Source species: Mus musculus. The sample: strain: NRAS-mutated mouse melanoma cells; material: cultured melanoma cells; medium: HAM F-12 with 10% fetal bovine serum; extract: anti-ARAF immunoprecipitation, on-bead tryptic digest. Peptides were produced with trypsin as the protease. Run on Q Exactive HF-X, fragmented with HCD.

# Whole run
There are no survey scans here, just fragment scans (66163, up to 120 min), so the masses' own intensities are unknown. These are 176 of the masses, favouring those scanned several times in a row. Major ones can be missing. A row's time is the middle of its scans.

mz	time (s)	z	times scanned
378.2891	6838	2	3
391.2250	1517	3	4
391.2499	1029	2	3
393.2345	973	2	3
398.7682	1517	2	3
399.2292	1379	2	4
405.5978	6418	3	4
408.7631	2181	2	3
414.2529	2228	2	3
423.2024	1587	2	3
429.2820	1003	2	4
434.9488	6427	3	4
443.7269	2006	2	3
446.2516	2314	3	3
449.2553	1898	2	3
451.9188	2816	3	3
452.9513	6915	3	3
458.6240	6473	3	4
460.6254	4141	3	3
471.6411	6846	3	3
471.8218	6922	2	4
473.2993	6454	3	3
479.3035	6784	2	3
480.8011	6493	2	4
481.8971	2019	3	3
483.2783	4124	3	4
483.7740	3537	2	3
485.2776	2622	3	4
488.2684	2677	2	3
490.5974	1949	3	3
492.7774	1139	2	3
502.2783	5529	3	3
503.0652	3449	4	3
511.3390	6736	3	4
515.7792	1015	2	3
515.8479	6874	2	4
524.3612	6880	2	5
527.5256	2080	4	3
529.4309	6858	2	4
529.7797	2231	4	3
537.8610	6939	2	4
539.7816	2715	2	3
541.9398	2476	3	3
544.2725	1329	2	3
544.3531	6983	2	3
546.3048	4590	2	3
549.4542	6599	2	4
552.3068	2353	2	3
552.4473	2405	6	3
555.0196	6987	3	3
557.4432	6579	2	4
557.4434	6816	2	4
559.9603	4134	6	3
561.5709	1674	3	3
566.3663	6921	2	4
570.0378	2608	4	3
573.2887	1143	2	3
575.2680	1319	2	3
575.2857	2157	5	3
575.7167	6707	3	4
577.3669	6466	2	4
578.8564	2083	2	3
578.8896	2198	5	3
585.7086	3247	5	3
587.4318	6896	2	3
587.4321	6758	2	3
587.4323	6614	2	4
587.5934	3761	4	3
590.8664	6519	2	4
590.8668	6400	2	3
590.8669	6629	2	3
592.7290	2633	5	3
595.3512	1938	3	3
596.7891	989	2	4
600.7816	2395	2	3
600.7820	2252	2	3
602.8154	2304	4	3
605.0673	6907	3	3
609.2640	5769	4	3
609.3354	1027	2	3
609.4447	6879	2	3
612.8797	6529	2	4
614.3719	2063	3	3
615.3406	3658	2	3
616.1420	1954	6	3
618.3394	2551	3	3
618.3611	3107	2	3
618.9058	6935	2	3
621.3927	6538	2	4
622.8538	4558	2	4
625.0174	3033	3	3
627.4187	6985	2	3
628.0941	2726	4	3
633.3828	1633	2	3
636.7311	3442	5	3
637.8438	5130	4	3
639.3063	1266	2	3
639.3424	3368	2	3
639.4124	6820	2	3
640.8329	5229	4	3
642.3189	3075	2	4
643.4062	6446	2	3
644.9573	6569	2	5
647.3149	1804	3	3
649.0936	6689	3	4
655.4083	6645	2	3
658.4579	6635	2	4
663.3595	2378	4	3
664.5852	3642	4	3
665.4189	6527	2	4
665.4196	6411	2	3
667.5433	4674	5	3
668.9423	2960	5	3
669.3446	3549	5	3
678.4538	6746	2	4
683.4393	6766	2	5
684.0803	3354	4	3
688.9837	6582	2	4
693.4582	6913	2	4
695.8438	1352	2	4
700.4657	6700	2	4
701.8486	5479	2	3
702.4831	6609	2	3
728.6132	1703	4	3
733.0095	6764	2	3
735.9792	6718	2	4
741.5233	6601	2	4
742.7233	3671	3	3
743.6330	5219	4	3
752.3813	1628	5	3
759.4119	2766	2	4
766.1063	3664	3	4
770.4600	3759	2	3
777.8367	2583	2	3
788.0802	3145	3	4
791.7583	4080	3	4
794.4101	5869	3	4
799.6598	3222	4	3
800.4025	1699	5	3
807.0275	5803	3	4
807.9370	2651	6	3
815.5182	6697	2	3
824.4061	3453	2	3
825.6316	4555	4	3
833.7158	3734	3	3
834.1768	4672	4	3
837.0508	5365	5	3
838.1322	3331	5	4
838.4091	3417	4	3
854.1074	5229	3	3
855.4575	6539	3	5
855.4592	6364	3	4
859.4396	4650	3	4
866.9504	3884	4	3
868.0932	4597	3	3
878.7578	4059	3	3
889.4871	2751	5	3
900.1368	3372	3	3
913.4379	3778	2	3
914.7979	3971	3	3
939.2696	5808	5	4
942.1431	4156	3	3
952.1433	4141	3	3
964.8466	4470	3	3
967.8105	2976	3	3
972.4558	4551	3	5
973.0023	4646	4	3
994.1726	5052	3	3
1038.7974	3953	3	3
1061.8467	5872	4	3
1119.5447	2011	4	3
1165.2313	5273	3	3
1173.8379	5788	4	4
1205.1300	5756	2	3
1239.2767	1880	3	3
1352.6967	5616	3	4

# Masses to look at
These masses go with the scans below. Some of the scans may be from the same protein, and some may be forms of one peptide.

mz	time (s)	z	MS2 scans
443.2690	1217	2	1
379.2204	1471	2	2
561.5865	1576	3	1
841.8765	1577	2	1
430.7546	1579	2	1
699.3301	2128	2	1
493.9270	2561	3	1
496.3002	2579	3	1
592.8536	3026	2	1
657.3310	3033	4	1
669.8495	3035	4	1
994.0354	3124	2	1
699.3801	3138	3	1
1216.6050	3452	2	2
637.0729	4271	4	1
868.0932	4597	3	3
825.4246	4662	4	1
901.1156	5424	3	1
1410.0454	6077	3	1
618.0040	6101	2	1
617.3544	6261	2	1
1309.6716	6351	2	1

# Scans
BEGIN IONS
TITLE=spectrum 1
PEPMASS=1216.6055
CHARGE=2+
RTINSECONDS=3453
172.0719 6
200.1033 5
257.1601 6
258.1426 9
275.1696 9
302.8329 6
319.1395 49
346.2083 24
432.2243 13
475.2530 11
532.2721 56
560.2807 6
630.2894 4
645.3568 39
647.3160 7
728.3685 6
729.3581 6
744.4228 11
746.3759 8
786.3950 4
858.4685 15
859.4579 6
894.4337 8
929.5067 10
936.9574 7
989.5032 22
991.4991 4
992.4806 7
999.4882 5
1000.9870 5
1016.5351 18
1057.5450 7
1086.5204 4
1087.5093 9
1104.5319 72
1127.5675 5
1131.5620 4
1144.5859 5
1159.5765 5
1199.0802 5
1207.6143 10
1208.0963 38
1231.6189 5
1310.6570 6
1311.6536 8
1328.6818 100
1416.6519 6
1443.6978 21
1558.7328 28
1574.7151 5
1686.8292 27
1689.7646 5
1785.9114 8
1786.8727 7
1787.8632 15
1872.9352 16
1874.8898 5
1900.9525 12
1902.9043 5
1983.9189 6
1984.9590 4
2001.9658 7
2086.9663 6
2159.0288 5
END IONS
Ion assignments: 172.0719 [b2] | 200.1033 [internal AQ] | 257.1601 [y2-H2O] | 258.1426 [y2-NH3] | 275.1696 [y2] | 319.1395 [b3] | 346.2083 [y3] | 432.2243 [b4] | 475.2530 [y4] | 532.2721 [y5] | 560.2807 [b5] | 630.2894 [b6-NH3] | 645.3568 [y6] | 647.3160 [b6] | 728.3685 [b7-H2O] | 729.3581 [b7-NH3] | 744.4228 [y7] | 746.3759 [b7] | 858.4685 [y8] | 894.4337 [b17++] | 929.5067 [y9] | 936.9574 [y18++] | 989.5032 [b9] | 992.4806 [y19-NH3++] | 1000.9870 [y19++] | 1016.5351 [y10] | 1057.5450 [y20++] | 1086.5204 [b10-H2O] | 1087.5093 [b10-NH3] | 1104.5319 [b10] | 1127.5675 [y11-NH3] | 1144.5859 [y11] | 1159.5765 [y22++] | 1207.6143 [prec-H2O++] | 1208.0963 [prec-NH3++] | 1231.6189 [y12] | 1310.6570 [y13-H2O] | 1311.6536 [y13-NH3] | 1328.6818 [y13] | 1416.6519 [b13] | 1443.6978 [y14] | 1558.7328 [y15] | 1574.7151 [b15] | 1686.8292 [y16] | 1785.9114 [y17] | 1787.8632 [b17] | 1872.9352 [y18] | 1900.9525 [b18] | 2086.9663 [b20]
Putative IDs:
#1 NGFIQSVKDDPSQSANVLGEAQK, moderate

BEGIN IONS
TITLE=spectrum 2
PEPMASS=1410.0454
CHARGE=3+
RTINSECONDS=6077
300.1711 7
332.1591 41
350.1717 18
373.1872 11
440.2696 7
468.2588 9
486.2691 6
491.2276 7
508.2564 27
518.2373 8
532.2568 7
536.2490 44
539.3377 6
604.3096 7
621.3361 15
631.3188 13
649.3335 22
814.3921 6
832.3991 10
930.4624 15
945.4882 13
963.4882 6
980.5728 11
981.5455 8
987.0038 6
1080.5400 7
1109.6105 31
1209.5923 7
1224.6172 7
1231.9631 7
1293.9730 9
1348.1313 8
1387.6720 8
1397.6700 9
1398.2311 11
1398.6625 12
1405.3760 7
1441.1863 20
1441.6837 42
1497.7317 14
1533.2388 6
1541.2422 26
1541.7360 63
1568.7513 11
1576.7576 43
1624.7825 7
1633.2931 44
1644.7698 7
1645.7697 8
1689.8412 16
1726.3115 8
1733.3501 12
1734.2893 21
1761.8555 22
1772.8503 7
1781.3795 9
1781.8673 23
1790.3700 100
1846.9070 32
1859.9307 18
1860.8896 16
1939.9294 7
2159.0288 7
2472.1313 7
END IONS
Ion assignments: 300.1711 [internal WI] | 332.1591 [b3-H2O] | 350.1717 [b3] | 373.1872 [internal SVW] | 440.2696 [y3] | 486.2691 [internal SVWI] | 518.2373 [b4-H2O] | 536.2490 [b4] | 539.3377 [y4] | 604.3096 [y11-NH3++] | 621.3361 [a5] | 631.3188 [b5-H2O] | 649.3335 [b5] | 814.3921 [y14-NH3++] | 832.3991 [b8-H2O] | 930.4624 [y16++] | 945.4882 [b9-H2O] | 963.4882 [b9] | 980.5728 [y9] | 987.0038 [y17++] | 1109.6105 [y10] | 1209.5923 [y20++] | 1224.6172 [y11] | 1387.6720 [y12] | 1397.6700 [y23++] | 1441.1863 [y24++] | 1441.6837 [y24++ M+1] | 1497.7317 [y25++] | 1541.2422 [y26++] | 1541.7360 [y26++ M+1] | 1576.7576 [y27++] | 1624.7825 [b28++] | 1633.2931 [y28++] | 1644.7698 [y14] | 1645.7697 [y14 M+1] | 1689.8412 [y29++] | 1733.3501 [y30++] | 1761.8555 [y31++] | 1772.8503 [y15] | 1781.3795 [y32-H2O++] | 1781.8673 [y32-NH3++] | 1790.3700 [y32++] | 1846.9070 [y33++] | 1859.9307 [y16] | 1939.9294 [y34++] | 2159.0288 [y18]
Putative IDs:
#1 YSVWIGGSILASLSTFQQMWISKQEYDESGPSIVHRK, very high

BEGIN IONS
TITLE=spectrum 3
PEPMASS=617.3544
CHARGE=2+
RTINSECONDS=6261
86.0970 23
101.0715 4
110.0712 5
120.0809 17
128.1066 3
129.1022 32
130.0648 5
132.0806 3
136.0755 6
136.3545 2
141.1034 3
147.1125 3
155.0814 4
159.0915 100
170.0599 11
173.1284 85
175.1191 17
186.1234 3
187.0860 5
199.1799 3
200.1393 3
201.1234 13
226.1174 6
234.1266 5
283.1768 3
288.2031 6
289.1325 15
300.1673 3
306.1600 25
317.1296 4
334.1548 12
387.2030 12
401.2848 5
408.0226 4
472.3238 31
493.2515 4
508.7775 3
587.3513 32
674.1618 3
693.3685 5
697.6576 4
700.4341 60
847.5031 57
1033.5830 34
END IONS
Ion assignments: 86.0970 [imm L/I] | 120.0809 [imm F] | 159.0915 [imm W] | 173.1284 [a2] | 175.1191 [y1] | 201.1234 [b2] | 288.2031 [y2] | 306.1600 [internal WF-CO] | 334.1548 [internal WF] | 387.2030 [b3] | 401.2848 [y3] | 472.3238 [y4] | 508.7775 [y8-NH3++] | 587.3513 [y5] | 700.4341 [y6] | 847.5031 [y7] | 1033.5830 [y8]
Putative IDs:
#1 SIWFLDALIR, very high

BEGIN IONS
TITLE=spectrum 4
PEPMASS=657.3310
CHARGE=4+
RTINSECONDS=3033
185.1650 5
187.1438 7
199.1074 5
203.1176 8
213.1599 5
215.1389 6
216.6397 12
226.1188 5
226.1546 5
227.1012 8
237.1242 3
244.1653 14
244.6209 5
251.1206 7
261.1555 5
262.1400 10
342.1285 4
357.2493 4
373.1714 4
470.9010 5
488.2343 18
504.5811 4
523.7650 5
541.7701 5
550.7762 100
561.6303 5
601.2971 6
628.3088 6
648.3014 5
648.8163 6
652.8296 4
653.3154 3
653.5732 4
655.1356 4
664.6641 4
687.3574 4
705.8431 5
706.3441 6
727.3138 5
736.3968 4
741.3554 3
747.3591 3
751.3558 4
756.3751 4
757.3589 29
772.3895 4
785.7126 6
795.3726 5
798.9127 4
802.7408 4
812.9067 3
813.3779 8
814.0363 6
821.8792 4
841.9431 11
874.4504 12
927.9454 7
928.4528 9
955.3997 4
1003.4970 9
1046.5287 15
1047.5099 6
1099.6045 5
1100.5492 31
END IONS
Ion assignments: 226.1546 [y2-H2O] | 244.1653 [y2] | 357.2493 [y3] | 470.9010 [b11+++] | 504.5811 [b12+++] | 628.3088 [b5] | 652.8296 [prec-H2O++++] | 664.6641 [b16+++] | 705.8431 [b11++] | 706.3441 [b11++ M+1] | 747.3591 [b12-H2O++] | 756.3751 [b12++] | 757.3589 [b18+++] | 772.3895 [y6] | 812.9067 [b13++] | 927.9454 [b15++] | 928.4528 [b15++ M+1]
Putative IDs:
#1 QRVEDFNRHLDTLTEHYDIPK, high

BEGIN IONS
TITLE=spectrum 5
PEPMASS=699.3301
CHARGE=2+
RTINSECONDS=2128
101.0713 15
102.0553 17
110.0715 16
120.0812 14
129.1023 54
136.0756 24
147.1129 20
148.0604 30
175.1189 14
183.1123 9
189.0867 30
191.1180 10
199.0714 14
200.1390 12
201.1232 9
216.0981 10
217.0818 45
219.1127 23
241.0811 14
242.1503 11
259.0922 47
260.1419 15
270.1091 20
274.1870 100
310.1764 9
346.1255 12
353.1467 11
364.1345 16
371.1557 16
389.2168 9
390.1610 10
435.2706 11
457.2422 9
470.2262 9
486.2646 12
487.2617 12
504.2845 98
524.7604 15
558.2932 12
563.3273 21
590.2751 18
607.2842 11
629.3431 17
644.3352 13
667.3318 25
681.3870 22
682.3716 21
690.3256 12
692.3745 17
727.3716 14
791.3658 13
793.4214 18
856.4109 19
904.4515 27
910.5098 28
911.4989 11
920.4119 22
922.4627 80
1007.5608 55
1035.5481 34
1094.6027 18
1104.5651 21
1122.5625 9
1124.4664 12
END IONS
Ion assignments: 102.0553 [imm E] | 120.0812 [imm F] | 175.1189 [y1] | 191.1180 [a2] | 219.1127 [b2] | 274.1870 [y2] | 371.1557 [internal GTPD] | 389.2168 [y3] | 486.2646 [y4] | 524.7604 [y9++] | 590.2751 [y10++] | 607.2842 [b5] | 644.3352 [y6] | 667.3318 [prec-CH4SO++] | 690.3256 [prec-H2O++] | 727.3716 [y7-CH4SO] | 791.3658 [y7] | 856.4109 [y8-CH4SO] | 920.4119 [y8] | 1124.4664 [b10]
Putative IDs:
#1 FAMKEM[Oxidation]GTPDVR, very high

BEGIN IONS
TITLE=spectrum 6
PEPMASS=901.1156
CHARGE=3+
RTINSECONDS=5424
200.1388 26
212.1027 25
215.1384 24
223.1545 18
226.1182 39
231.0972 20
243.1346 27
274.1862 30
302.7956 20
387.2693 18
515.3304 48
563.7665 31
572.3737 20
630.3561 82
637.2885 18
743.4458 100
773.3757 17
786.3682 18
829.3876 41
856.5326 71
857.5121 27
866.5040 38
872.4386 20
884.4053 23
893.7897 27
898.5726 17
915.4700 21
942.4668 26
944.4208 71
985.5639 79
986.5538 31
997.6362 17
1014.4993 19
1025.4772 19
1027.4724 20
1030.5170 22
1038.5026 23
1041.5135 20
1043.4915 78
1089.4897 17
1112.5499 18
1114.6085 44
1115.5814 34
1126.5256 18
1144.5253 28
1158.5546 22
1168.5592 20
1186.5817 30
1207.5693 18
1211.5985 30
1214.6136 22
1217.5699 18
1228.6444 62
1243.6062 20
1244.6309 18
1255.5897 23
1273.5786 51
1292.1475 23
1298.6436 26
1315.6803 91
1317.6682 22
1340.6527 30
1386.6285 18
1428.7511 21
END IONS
Ion assignments: 215.1384 [a2] | 231.0972 [internal TE] | 243.1346 [b2] | 274.1862 [y2] | 387.2693 [y3] | 515.3304 [y4] | 563.7665 [b10-H2O++] | 630.3561 [y5] | 637.2885 [b11++] | 743.4458 [y6] | 829.3876 [b7] | 856.5326 [y7] | 944.4208 [b8] | 985.5639 [y8] | 1025.4772 [b9-H2O] | 1043.4915 [b9] | 1114.6085 [y9] | 1126.5256 [b10-H2O] | 1144.5253 [b10] | 1228.6444 [y10] | 1255.5897 [b11-H2O] | 1273.5786 [b11] | 1298.6436 [y11-NH3] | 1315.6803 [y11] | 1428.7511 [y12]
Putative IDs:
#1 LEDKDDLDVTELSNEELLDQLVR, very high

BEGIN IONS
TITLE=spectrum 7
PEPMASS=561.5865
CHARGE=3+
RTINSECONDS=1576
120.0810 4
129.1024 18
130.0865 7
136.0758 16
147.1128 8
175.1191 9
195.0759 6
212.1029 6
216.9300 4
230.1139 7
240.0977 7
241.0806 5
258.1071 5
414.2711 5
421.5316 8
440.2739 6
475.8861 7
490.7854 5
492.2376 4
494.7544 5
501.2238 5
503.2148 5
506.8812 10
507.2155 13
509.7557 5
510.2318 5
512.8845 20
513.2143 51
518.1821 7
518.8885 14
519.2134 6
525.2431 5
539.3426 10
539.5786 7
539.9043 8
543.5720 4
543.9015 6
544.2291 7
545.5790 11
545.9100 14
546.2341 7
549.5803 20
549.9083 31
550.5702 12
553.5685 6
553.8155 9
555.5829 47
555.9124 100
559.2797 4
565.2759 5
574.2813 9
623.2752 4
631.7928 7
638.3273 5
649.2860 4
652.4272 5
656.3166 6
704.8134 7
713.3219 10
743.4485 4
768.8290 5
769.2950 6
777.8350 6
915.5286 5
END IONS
Ion assignments: 129.1024 [y1-H2O] | 130.0865 [y1-NH3] | 136.0758 [imm Y] | 147.1128 [y1] | 230.1139 [a2] | 240.0977 [b2-H2O] | 241.0806 [b2-NH3] | 258.1071 [b2] | 421.5316 [y11+++] | 440.2739 [y3] | 475.8861 [y12+++] | 490.7854 [y9++] | 539.3426 [y4] | 555.5829 [prec-H2O+++] | 555.9124 [prec-NH3+++] | 623.2752 [y11-NH3++] | 631.7928 [y11++] | 652.4272 [y5] | 704.8134 [y12-NH3++] | 713.3219 [y12++] | 768.8290 [b13++] | 777.8350 [y13++]
Putative IDs:
#1 QEYDESGPSIVHRK and a calcium ion in place of two protons (+37.947 Da), position not fixed by the fragments, high

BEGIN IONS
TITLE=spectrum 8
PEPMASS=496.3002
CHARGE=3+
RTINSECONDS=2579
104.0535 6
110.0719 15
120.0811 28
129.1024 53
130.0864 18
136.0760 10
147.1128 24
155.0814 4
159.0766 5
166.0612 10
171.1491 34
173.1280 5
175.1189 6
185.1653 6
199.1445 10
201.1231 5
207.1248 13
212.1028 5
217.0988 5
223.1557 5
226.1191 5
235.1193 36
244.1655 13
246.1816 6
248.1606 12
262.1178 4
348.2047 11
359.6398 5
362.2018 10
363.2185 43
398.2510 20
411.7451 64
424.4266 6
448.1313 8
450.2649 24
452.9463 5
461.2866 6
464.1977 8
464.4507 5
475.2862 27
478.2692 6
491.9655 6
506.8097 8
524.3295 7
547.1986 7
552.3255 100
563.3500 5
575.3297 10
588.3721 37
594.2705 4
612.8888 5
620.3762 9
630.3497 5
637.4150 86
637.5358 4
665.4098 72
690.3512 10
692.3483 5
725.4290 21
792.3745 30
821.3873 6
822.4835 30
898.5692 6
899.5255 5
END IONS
Ion assignments: 110.0719 [imm H] | 129.1024 [y1-H2O] | 130.0864 [y1-NH3] | 147.1128 [y1] | 155.0814 [internal GP] | 207.1248 [internal PH-CO] | 212.1028 [internal GPG] | 235.1193 [internal PH] | 248.1606 [y2] | 348.2047 [internal IPH] | 362.2018 [y3] | 363.2185 [y6++] | 398.2510 [b4] | 411.7451 [y7++] | 450.2649 [b9++] | 461.2866 [internal IPHI] | 475.2862 [y4] | 506.8097 [b10++] | 524.3295 [a6] | 552.3255 [b6] | 563.3500 [b11++] | 575.3297 [internal PHIIN] | 588.3721 [y5] | 620.3762 [b12++] | 637.4150 [a7] | 665.4098 [b7] | 725.4290 [y6] | 822.4835 [y7] | 899.5255 [b9]
Putative IDs:
#1 RALGPGIPHIINTK, very high

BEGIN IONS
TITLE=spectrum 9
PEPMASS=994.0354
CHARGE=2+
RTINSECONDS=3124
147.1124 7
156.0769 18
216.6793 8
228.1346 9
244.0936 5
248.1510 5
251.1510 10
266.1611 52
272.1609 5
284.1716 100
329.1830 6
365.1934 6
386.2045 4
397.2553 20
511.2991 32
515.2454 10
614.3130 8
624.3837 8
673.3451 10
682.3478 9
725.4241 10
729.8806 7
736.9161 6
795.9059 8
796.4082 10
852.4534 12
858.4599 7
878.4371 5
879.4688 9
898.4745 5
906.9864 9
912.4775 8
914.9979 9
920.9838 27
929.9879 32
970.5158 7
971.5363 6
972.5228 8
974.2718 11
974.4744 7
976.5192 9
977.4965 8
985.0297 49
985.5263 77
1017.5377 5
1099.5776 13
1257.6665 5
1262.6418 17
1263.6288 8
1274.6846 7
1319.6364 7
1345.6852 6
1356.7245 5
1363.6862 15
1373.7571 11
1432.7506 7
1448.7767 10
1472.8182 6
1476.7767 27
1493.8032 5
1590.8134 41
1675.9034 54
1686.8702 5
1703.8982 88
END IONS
Ion assignments: 147.1124 [y1] | 228.1346 [internal IN] | 244.0936 [internal NE] | 251.1510 [internal IH] | 266.1611 [y2-H2O] | 272.1609 [b3] | 284.1716 [y2] | 329.1830 [internal TIN] | 365.1934 [internal NIH] | 386.2045 [b4] | 397.2553 [y3] | 511.2991 [y4] | 515.2454 [b5] | 614.3130 [b6] | 624.3837 [y5] | 673.3451 [b12-H2O++] | 682.3478 [b12++] | 725.4241 [y6] | 729.8806 [b13-H2O++] | 736.9161 [y12++] | 795.9059 [b14++] | 796.4082 [b14++ M+1] | 852.4534 [b15++] | 858.4599 [y14++] | 912.4775 [b16-NH3++] | 914.9979 [y15++] | 920.9838 [b16++] | 985.0297 [prec-H2O++] | 985.5263 [prec-NH3++] | 1017.5377 [y8] | 1099.5776 [b10] | 1257.6665 [y10-NH3] | 1262.6418 [b11] | 1274.6846 [y10] | 1345.6852 [b12-H2O] | 1356.7245 [y11-NH3] | 1363.6862 [b12] | 1373.7571 [y11] | 1448.7767 [a13] | 1472.8182 [y12] | 1476.7767 [b13] | 1590.8134 [b14] | 1675.9034 [a15] | 1686.8702 [b15-NH3] | 1703.8982 [b15]
Putative IDs:
#1 SAINEVVTREYTINIHK, very high

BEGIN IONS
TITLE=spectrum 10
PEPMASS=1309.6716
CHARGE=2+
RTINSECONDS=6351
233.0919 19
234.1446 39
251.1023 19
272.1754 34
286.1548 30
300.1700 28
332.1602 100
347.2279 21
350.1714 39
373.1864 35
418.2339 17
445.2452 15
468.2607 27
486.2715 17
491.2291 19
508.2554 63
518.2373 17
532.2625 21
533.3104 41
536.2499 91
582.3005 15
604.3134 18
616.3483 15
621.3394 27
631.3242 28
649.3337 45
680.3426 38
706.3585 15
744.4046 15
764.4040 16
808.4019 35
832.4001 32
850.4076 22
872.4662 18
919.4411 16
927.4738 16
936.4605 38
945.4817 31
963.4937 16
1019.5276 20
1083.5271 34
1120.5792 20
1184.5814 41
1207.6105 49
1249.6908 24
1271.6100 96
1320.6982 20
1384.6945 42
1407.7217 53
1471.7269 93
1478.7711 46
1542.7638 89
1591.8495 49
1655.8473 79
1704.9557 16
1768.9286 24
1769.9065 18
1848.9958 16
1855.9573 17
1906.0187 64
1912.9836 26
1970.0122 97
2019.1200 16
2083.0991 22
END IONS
Compared with scan 2, the neutral mass is about 1609.79 Da lighter. The peaks in common include scan 2's b3, b4, b5 and b9.
Ion assignments: 233.0919 [b2-H2O] | 234.1446 [y2] | 251.1023 [b2] | 272.1754 [internal WI-CO] | 286.1548 [internal VW] | 300.1700 [internal WI] | 332.1602 [b3-H2O] | 347.2279 [y3] | 350.1714 [b3] | 373.1864 [internal SVW] | 486.2715 [internal SVWI] | 508.2554 [a4] | 518.2373 [b4-H2O] | 533.3104 [y4] | 536.2499 [b4] | 616.3483 [y5-CH4SO] | 621.3394 [a5] | 631.3242 [b5-H2O] | 649.3337 [b5] | 680.3426 [y5] | 706.3585 [b6] | 744.4046 [y6-CH4SO] | 808.4019 [y6] | 832.4001 [b8-H2O] | 850.4076 [b8] | 872.4662 [y7-CH4SO] | 919.4411 [y7-NH3] | 936.4605 [y7] | 945.4817 [b9-H2O] | 963.4937 [b9] | 1019.5276 [y8-CH4SO] | 1083.5271 [y8] | 1120.5792 [y9-CH4SO] | 1184.5814 [y9] | 1207.6105 [y10-CH4SO] | 1271.6100 [y10] | 1320.6982 [y11-CH4SO] | 1384.6945 [y11] | 1407.7217 [y12-CH4SO] | 1471.7269 [y12] | 1478.7711 [y13-CH4SO] | 1542.7638 [y13] | 1591.8495 [y14-CH4SO] | 1655.8473 [y14] | 1768.9286 [y15] | 1848.9958 [y17-CH4SO] | 1855.9573 [y16] | 1906.0187 [y18-CH4SO] | 1912.9836 [y17] | 1970.0122 [y18] | 2083.0991 [y19]
Putative IDs:
#1 YSVWIGGSILASLSTFQQM[Oxidation]WISK, very high

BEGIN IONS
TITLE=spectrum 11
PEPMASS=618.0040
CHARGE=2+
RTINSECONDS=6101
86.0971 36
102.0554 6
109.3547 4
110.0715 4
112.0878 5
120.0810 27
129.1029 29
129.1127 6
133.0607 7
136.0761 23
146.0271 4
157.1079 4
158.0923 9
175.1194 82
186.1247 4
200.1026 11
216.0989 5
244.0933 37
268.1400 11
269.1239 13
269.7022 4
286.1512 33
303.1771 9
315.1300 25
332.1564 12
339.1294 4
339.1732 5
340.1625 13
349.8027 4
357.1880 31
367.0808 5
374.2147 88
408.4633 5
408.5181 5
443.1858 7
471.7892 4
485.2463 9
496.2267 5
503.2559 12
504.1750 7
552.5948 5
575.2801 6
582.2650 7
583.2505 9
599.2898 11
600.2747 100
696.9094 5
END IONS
Ion assignments: none made
Putative IDs: no confident match

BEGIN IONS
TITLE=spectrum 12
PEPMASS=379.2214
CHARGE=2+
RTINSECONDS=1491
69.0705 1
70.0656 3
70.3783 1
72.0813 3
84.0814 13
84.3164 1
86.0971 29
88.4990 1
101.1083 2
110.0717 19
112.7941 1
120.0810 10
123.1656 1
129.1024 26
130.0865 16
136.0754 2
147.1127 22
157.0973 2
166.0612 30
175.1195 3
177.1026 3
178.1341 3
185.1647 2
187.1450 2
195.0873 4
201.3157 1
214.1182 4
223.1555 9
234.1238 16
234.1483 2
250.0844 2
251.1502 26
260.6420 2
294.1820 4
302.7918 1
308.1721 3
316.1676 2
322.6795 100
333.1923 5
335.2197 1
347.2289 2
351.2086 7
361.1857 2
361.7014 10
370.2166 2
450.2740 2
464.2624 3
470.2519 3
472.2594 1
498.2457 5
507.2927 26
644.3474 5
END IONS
Ion assignments: 72.0813 [imm V] | 84.0814 [imm K-NH3] | 86.0971 [imm L/I] | 101.1083 [imm K] | 110.0717 [imm H] | 120.0810 [imm F] | 129.1024 [y1-H2O] | 130.0865 [y1-NH3] | 147.1127 [y1] | 157.0973 [internal GV] | 195.0873 [internal HG] | 214.1182 [internal GVG] | 223.1555 [a2] | 251.1502 [b2] | 294.1820 [y2] | 308.1721 [b3] | 322.6795 [y6++] | 333.1923 [y3-H2O] | 361.1857 [internal GVGF] | 370.2166 [prec-H2O++] | 450.2740 [y4] | 464.2624 [b5] | 507.2927 [y5] | 644.3474 [y6]
Putative IDs:
#1 IHGVGFK, very high

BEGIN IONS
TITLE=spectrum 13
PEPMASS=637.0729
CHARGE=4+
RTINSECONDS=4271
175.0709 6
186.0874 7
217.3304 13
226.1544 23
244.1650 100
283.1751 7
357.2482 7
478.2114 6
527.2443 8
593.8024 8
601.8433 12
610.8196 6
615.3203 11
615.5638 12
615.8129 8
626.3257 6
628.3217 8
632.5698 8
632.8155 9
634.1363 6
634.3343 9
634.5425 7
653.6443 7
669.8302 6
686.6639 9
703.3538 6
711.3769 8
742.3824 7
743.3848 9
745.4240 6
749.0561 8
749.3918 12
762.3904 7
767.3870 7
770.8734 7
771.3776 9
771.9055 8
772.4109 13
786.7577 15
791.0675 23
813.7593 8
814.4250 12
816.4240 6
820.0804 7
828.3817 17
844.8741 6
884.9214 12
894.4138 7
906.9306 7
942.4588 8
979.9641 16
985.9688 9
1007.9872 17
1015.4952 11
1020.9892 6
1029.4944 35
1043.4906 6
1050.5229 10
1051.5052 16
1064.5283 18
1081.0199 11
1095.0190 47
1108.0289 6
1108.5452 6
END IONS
Ion assignments: 175.0709 [b2] | 226.1544 [y2-H2O] | 244.1650 [y2] | 357.2482 [y3] | 478.2114 [b9++] | 632.5698 [prec-H2O++++] | 632.8155 [prec-NH3++++] | 653.6443 [b17+++] | 686.6639 [b18+++] | 791.0675 [y20+++] | 820.0804 [y21+++] | 979.9641 [b17++] | 1020.9892 [b18-NH3++] | 1029.4944 [b18++] | 1095.0190 [b19++]
Putative IDs:
#1 SSGSHRDVEDEELTRIFVMIPK, high

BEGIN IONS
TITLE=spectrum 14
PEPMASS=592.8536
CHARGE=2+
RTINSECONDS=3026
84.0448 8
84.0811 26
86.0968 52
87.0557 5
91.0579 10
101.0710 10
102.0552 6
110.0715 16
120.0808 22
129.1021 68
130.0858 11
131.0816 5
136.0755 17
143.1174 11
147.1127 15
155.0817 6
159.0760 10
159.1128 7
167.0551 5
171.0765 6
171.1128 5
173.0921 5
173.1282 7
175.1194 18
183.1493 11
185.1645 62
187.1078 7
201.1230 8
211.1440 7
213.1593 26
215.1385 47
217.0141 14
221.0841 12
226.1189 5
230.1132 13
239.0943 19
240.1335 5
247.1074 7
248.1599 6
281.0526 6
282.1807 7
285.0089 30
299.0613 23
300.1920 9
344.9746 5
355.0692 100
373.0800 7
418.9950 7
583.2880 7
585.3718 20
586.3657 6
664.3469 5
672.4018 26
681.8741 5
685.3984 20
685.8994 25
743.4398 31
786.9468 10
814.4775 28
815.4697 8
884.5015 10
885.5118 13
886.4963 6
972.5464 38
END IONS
Ion assignments: 86.0968 [imm L/I] | 175.1194 [y1] | 185.1645 [a2] | 213.1593 [b2] | 230.1132 [internal SAA] | 282.1807 [b3-H2O] | 300.1920 [b3] | 585.3718 [y5] | 672.4018 [y6] | 743.4398 [y7] | 814.4775 [y8] | 885.5118 [y9] | 972.5464 [y10]
Putative IDs:
#1 LVSAAASPSLIR, very high

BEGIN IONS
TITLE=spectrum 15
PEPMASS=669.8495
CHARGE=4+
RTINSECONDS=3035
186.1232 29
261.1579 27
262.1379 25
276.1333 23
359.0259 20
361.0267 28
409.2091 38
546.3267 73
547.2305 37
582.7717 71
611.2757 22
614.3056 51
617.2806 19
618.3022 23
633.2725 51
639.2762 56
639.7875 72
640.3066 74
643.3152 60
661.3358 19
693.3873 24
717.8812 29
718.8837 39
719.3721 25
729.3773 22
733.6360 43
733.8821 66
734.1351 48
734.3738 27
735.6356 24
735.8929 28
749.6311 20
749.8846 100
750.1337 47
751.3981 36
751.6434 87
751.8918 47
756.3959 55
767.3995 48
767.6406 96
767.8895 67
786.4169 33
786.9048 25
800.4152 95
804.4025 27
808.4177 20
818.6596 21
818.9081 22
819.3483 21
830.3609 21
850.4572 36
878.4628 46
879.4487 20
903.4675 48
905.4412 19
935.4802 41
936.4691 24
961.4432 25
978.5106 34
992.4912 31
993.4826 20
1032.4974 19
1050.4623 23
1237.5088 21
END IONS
Ion assignments: 546.3267 [y6] | 693.3873 [y7] | 718.8837 [b13++] | 800.4152 [b14++] | 878.4628 [b16++] | 903.4675 [y9-H2O] | 935.4802 [b17++] | 978.5106 [y10] | 992.4912 [b18++]
Putative IDs:
#1 SHRIVAAETDRLSYVGNNFGTGALK, high

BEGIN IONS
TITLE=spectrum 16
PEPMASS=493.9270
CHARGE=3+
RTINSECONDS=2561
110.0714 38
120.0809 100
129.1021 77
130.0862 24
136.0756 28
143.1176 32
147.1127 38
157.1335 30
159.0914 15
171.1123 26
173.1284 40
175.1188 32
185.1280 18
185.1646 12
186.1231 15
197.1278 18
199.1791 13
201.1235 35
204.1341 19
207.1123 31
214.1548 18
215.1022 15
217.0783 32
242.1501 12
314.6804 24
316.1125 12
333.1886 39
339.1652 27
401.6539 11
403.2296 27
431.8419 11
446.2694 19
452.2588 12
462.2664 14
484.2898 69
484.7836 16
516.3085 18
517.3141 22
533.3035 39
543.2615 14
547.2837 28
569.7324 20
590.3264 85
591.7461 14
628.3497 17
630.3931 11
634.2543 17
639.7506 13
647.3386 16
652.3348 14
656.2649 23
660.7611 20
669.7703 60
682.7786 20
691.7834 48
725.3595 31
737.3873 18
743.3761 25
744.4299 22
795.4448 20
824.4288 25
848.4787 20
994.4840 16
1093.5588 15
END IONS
Ion assignments: 120.0809 [imm F] | 175.1188 [y1] | 333.1886 [y3] | 446.2694 [y4] | 533.3035 [y5] | 543.2615 [b5] | 590.3264 [y6] | 725.3595 [b7-H2O] | 737.3873 [y7] | 743.3761 [b7] | 824.4288 [y8]
Putative IDs:
#1 SNRQGLSFGSLASR, very high

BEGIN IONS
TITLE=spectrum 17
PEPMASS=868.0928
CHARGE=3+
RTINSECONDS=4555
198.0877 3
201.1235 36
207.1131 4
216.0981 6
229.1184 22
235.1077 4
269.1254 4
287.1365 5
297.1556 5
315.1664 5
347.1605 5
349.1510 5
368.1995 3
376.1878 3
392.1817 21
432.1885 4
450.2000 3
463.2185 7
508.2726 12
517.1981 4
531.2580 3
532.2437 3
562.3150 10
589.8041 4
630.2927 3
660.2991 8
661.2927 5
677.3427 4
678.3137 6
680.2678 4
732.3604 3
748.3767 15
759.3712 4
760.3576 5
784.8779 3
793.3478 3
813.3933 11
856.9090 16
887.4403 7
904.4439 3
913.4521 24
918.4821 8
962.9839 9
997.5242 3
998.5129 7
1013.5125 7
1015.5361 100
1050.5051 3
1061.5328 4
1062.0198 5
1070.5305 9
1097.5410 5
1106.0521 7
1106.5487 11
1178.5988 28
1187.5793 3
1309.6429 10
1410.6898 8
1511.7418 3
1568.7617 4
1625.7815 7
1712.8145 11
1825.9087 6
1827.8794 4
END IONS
Ion assignments: 198.0877 [internal NT-H2O] | 201.1235 [a2] | 207.1131 [internal YA-CO] | 216.0981 [internal NT] | 229.1184 [b2] | 235.1077 [internal YA] | 269.1254 [internal ANT-H2O] | 287.1365 [internal ANT] | 297.1556 [internal NTV-H2O] | 315.1664 [internal NTV] | 349.1510 [internal YAN] | 392.1817 [b3] | 450.2000 [internal YANT] | 463.2185 [b4] | 508.2726 [y9++] | 562.3150 [y4] | 589.8041 [y10++] | 660.2991 [b6-H2O] | 677.3427 [y5] | 678.3137 [b6] | 748.3767 [y6] | 759.3712 [b7-H2O] | 760.3576 [b7-NH3] | 784.8779 [y14++] | 813.3933 [y15++] | 856.9090 [y16++] | 904.4439 [y17-H2O++] | 913.4521 [y17++] | 918.4821 [y8] | 962.9839 [y18++] | 997.5242 [y9-H2O] | 998.5129 [y9-NH3] | 1013.5125 [y19++] | 1015.5361 [y9] | 1061.5328 [y20-H2O++] | 1062.0198 [y20-NH3++] | 1070.5305 [y20++] | 1097.5410 [y21-NH3++] | 1106.0521 [y21++] | 1106.5487 [y21++ M+1] | 1178.5988 [y10] | 1187.5793 [y22++] | 1309.6429 [y11] | 1410.6898 [y12] | 1511.7418 [y13] | 1568.7617 [y14] | 1625.7815 [y15] | 1712.8145 [y16] | 1825.9087 [y17]
Putative IDs:
#1 DLYANTVLSGGTTMYPGIADRMQK, low
#2 DLYANTVLSGGTTMYPGLADRMQK, low

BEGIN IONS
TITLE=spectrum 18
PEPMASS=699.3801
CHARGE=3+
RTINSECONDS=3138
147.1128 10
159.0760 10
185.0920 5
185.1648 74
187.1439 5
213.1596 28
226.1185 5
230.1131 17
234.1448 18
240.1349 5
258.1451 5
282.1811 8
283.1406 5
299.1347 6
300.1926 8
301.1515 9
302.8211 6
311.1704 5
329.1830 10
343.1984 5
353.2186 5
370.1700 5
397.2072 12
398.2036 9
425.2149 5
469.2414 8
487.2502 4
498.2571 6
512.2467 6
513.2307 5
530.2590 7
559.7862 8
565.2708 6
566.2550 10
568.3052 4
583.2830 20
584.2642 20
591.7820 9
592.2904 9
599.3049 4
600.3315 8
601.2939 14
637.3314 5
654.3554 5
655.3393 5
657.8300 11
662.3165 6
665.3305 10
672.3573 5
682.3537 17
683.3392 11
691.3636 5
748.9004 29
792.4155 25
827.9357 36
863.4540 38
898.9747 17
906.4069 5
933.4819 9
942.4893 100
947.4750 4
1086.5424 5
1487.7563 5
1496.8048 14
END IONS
Compared with scan 14, the neutral mass is about 911.43 Da heavier. Shared peaks include that scan's b2 and b3. Shifted by that mass: that scan's y1 to 1086.5424 (y9 here), y5 to 1496.8048 (y13 here).
Ion assignments: 147.1128 [y1] | 159.0760 [internal SA] | 185.0920 [internal SP] | 185.1648 [a2] | 213.1596 [b2] | 230.1131 [internal SAA] | 234.1448 [y2] | 240.1349 [internal VSA-H2O] | 258.1451 [internal VSA] | 282.1811 [b3-H2O] | 300.1926 [b3] | 301.1515 [internal SAAA] | 329.1830 [internal VSAA] | 353.2186 [b4-H2O] | 397.2072 [y3] | 498.2571 [y4] | 599.3049 [y5] | 600.3315 [b7] | 691.3636 [y12-H2O++] | 748.9004 [y13++] | 792.4155 [y14++] | 827.9357 [y15++] | 863.4540 [y16++] | 898.9747 [y17++] | 933.4819 [y18-H2O++] | 942.4893 [y18++] | 1086.5424 [y9] | 1496.8048 [y13]
Putative IDs:
#1 LVSAAASPSLIRETTTTYSK, very high

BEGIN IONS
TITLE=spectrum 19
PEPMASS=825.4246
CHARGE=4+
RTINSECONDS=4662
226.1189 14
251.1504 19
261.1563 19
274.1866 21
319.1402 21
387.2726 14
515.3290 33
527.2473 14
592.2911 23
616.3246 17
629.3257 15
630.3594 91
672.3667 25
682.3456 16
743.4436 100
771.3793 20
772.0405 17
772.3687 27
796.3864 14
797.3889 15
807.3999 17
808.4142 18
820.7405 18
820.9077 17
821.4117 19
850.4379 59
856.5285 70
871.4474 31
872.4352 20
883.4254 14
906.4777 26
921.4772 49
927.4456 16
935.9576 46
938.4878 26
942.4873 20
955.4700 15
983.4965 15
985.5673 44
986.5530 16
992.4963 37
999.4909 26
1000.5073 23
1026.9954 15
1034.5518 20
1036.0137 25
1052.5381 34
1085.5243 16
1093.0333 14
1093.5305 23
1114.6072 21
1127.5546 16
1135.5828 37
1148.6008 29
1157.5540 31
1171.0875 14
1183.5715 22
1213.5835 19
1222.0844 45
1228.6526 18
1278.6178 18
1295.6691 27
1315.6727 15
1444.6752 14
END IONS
Against scan 6, this peptide measures about 597.34 Da heavier. Recurring here: that scan's y4, y5, y6, y7, y8, y9, y10 and y11. Moved by the same mass, divided by the ion's charge: scan 6's b11++ to 935.9576 (b16++ here).
Ion assignments: 274.1866 [y2] | 387.2726 [y3] | 515.3290 [y4] | 630.3594 [y5] | 743.4436 [y6] | 771.3793 [b13++] | 772.0405 [b20+++] | 772.3687 [b20+++ M+1] | 820.9077 [b14++] | 821.4117 [y14-NH3++] | 856.5285 [y7] | 871.4474 [b15++] | 927.4456 [b16-NH3++] | 935.9576 [b16++] | 955.4700 [b8] | 983.4965 [b17-H2O++] | 985.5673 [y8] | 992.4963 [b17++] | 1026.9954 [b18-H2O++] | 1036.0137 [b18++] | 1093.0333 [b19++] | 1093.5305 [b19++ M+1] | 1114.6072 [y9] | 1157.5540 [b20++] | 1222.0844 [b21++] | 1228.6526 [y10] | 1278.6178 [b22++] | 1315.6727 [y11]
Putative IDs:
#1 TDKPRLEDKDDLDVTELSNEELLDQLVR, very high

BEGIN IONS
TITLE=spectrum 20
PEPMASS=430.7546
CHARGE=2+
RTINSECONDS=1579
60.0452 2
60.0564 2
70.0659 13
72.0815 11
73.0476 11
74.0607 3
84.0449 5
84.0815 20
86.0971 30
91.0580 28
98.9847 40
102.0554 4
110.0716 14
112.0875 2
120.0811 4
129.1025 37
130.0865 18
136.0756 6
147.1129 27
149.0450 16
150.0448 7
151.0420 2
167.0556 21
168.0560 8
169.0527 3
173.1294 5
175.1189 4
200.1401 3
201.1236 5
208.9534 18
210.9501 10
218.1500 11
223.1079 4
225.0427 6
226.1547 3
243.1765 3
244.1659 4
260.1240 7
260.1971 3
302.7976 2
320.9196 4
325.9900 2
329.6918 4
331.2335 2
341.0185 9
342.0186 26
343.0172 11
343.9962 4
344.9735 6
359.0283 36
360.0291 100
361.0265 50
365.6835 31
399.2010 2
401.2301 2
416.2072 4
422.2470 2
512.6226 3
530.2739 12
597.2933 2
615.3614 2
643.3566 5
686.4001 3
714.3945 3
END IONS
Ion assignments: 84.0449 [imm E-H2O] | 84.0815 [imm K-NH3] | 86.0971 [imm L/I] | 102.0554 [imm E] | 112.0875 [imm R-NH3] | 129.1025 [y1-H2O] | 130.0865 [y1-NH3] | 147.1129 [y1] | 200.1401 [y2-H2O] | 201.1236 [y2-NH3] | 218.1500 [y2] | 331.2335 [y3] | 401.2301 [b3] | 530.2739 [b4] | 615.3614 [a5] | 643.3566 [b5] | 686.4001 [a6] | 714.3945 [b6]
Putative IDs:
#1 RMIEIAK, high

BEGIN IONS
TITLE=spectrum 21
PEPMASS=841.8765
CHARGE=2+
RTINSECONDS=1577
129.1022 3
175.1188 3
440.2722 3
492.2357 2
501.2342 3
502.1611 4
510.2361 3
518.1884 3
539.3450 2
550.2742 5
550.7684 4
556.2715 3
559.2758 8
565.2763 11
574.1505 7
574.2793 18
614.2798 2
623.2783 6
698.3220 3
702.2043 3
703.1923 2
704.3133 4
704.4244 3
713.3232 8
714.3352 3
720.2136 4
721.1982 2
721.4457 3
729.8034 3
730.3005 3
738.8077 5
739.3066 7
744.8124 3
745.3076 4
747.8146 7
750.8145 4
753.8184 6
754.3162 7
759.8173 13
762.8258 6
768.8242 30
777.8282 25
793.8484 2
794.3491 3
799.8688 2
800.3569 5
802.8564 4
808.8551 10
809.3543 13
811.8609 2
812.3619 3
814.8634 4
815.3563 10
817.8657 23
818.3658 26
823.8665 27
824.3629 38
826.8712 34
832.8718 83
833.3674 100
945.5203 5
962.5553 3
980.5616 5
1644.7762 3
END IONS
Ion assignments: 129.1022 [y1-H2O] | 440.2722 [y3] | 539.3450 [y4] | 574.1505 [b4] | 623.2783 [y11-NH3++] | 703.1923 [b5] | 704.3133 [y12-H2O++] | 713.3232 [y12++] | 721.4457 [y6-H2O] | 759.8173 [b13-H2O++] | 768.8242 [b13++] | 832.8718 [prec-H2O++] | 833.3674 [prec-NH3++] | 962.5553 [y9-H2O] | 980.5616 [y9]
Putative IDs:
#1 QEYDESGPSIVHRK with a calcium ion in place of two protons (+37.947 Da) (unlocalised), low

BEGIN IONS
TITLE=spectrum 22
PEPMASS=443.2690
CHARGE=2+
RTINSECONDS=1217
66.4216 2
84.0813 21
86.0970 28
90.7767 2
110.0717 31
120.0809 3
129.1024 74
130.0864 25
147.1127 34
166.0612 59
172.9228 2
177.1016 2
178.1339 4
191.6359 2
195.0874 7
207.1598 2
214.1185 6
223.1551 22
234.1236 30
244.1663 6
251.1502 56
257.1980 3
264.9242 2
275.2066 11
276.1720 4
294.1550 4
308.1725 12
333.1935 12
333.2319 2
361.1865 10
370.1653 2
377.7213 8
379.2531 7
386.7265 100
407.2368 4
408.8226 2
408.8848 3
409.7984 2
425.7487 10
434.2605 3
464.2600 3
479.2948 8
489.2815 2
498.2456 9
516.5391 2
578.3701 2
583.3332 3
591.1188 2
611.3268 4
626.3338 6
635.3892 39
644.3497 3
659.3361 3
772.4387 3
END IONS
Against scan 12, the neutral mass is about 128.10 Da heavier. The peaks in common include that scan's b2, b3, b5 and y1. Moved by the same mass, divided by the ion's charge: scan 12's y4 to 578.3701 (y5 here), y5 to 635.3892 (y6 here), y6 to 772.4387 (y7 here), y6++ to 386.7265 (y7++ here).
Ion assignments: 84.0813 [imm K-NH3] | 86.0970 [imm L/I] | 110.0717 [imm H] | 120.0809 [imm F] | 129.1024 [y1-H2O] | 130.0864 [y1-NH3] | 147.1127 [y1] | 195.0874 [internal HG] | 214.1185 [internal GVG] | 223.1551 [a2] | 251.1502 [b2] | 257.1980 [y2-H2O] | 275.2066 [y2] | 276.1720 [internal FK] | 294.1550 [internal HGV] | 308.1725 [b3] | 333.1935 [internal GFK] | 361.1865 [internal GVGF] | 386.7265 [y7++] | 407.2368 [b4] | 434.2605 [prec-H2O++] | 464.2600 [b5] | 479.2948 [y4] | 578.3701 [y5] | 583.3332 [a6] | 611.3268 [b6] | 635.3892 [y6] | 772.4387 [y7]
Putative IDs:
#1 IHGVGFKK, very high

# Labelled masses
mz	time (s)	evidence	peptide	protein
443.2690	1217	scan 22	IHGVGFKK	Rpl31
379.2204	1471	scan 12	IHGVGFK	Rpl31
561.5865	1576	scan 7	QEYDESGPSIVHRK, carrying a calcium ion in place of two protons (+37.947 Da) at an undetermined site	Actg1 (or a close relative)
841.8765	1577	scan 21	QEYDESGPSIVHRK + a calcium ion in place of two protons (+37.947 Da) (site open) (only a guess)	Actg1 (or a close relative), if the peptide is right
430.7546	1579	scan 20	RMIEIAK	Polr1e
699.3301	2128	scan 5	FAMKEM[Oxidation]GTPDVR	Rpl31
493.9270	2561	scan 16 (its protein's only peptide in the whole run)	SNRQGLSFGSLASR	Timm50 (rests on one peptide)
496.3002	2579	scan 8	RALGPGIPHIINTK	Polr1e
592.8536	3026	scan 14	LVSAAASPSLIR	Tmpo
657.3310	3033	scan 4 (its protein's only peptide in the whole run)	QRVEDFNRHLDTLTEHYDIPK	Fam32a (rests on one peptide)
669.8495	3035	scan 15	SHRIVAAETDRLSYVGNNFGTGALK	Polr1e
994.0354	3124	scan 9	SAINEVVTREYTINIHK	Rpl31
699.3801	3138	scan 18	LVSAAASPSLIRETTTTYSK	Tmpo
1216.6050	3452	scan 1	NGFIQSVKDDPSQSANVLGEAQK (uncertain)	-
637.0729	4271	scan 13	SSGSHRDVEDEELTRIFVMIPK	Rbm45
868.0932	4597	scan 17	DLYANTVLSGGTTMYPGIADRMQK (I or L uncertain)	Actg1 (or a close relative)
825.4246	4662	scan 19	TDKPRLEDKDDLDVTELSNEELLDQLVR	Tmpo
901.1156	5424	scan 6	LEDKDDLDVTELSNEELLDQLVR	Tmpo
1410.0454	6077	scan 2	YSVWIGGSILASLSTFQQMWISKQEYDESGPSIVHRK	Actg1 (or a close relative)
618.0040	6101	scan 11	not assigned	-
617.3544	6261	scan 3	SIWFLDALIR	Polr1e
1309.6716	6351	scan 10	YSVWIGGSILASLSTFQQM[Oxidation]WISK	Actg1 (or a close relative)

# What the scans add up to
- Scans 2, 7, 10 and 17: 4 peptides of Actin, cytoplasmic 2 (Actg1, P63260). These scans cover residues 292-315 and 337-373 of its 375 residues. Each could also come from a close relative. Scan 21 may belong here too.
- Scans 3, 8, 15 and 20: 4 peptides of DNA-directed RNA polymerase I subunit RPA49 (Polr1e, Q8K202). These scans cover residues 71-95, 339-348, 359-372 and 430-436 of its 482 residues.
- Scans 5, 9, 12 and 22: 4 peptides of Large ribosomal subunit protein eL31 (Rpl31, P62900). These scans cover residues 15-31, 33-40 and 52-63 of its 125 residues.
- Scans 6, 14, 18 and 19: 4 peptides of Lamina-associated polypeptide 2, isoforms alpha/zeta (Tmpo, Q61033). These scans cover residues 98-125 and 302-321 of its 693 residues.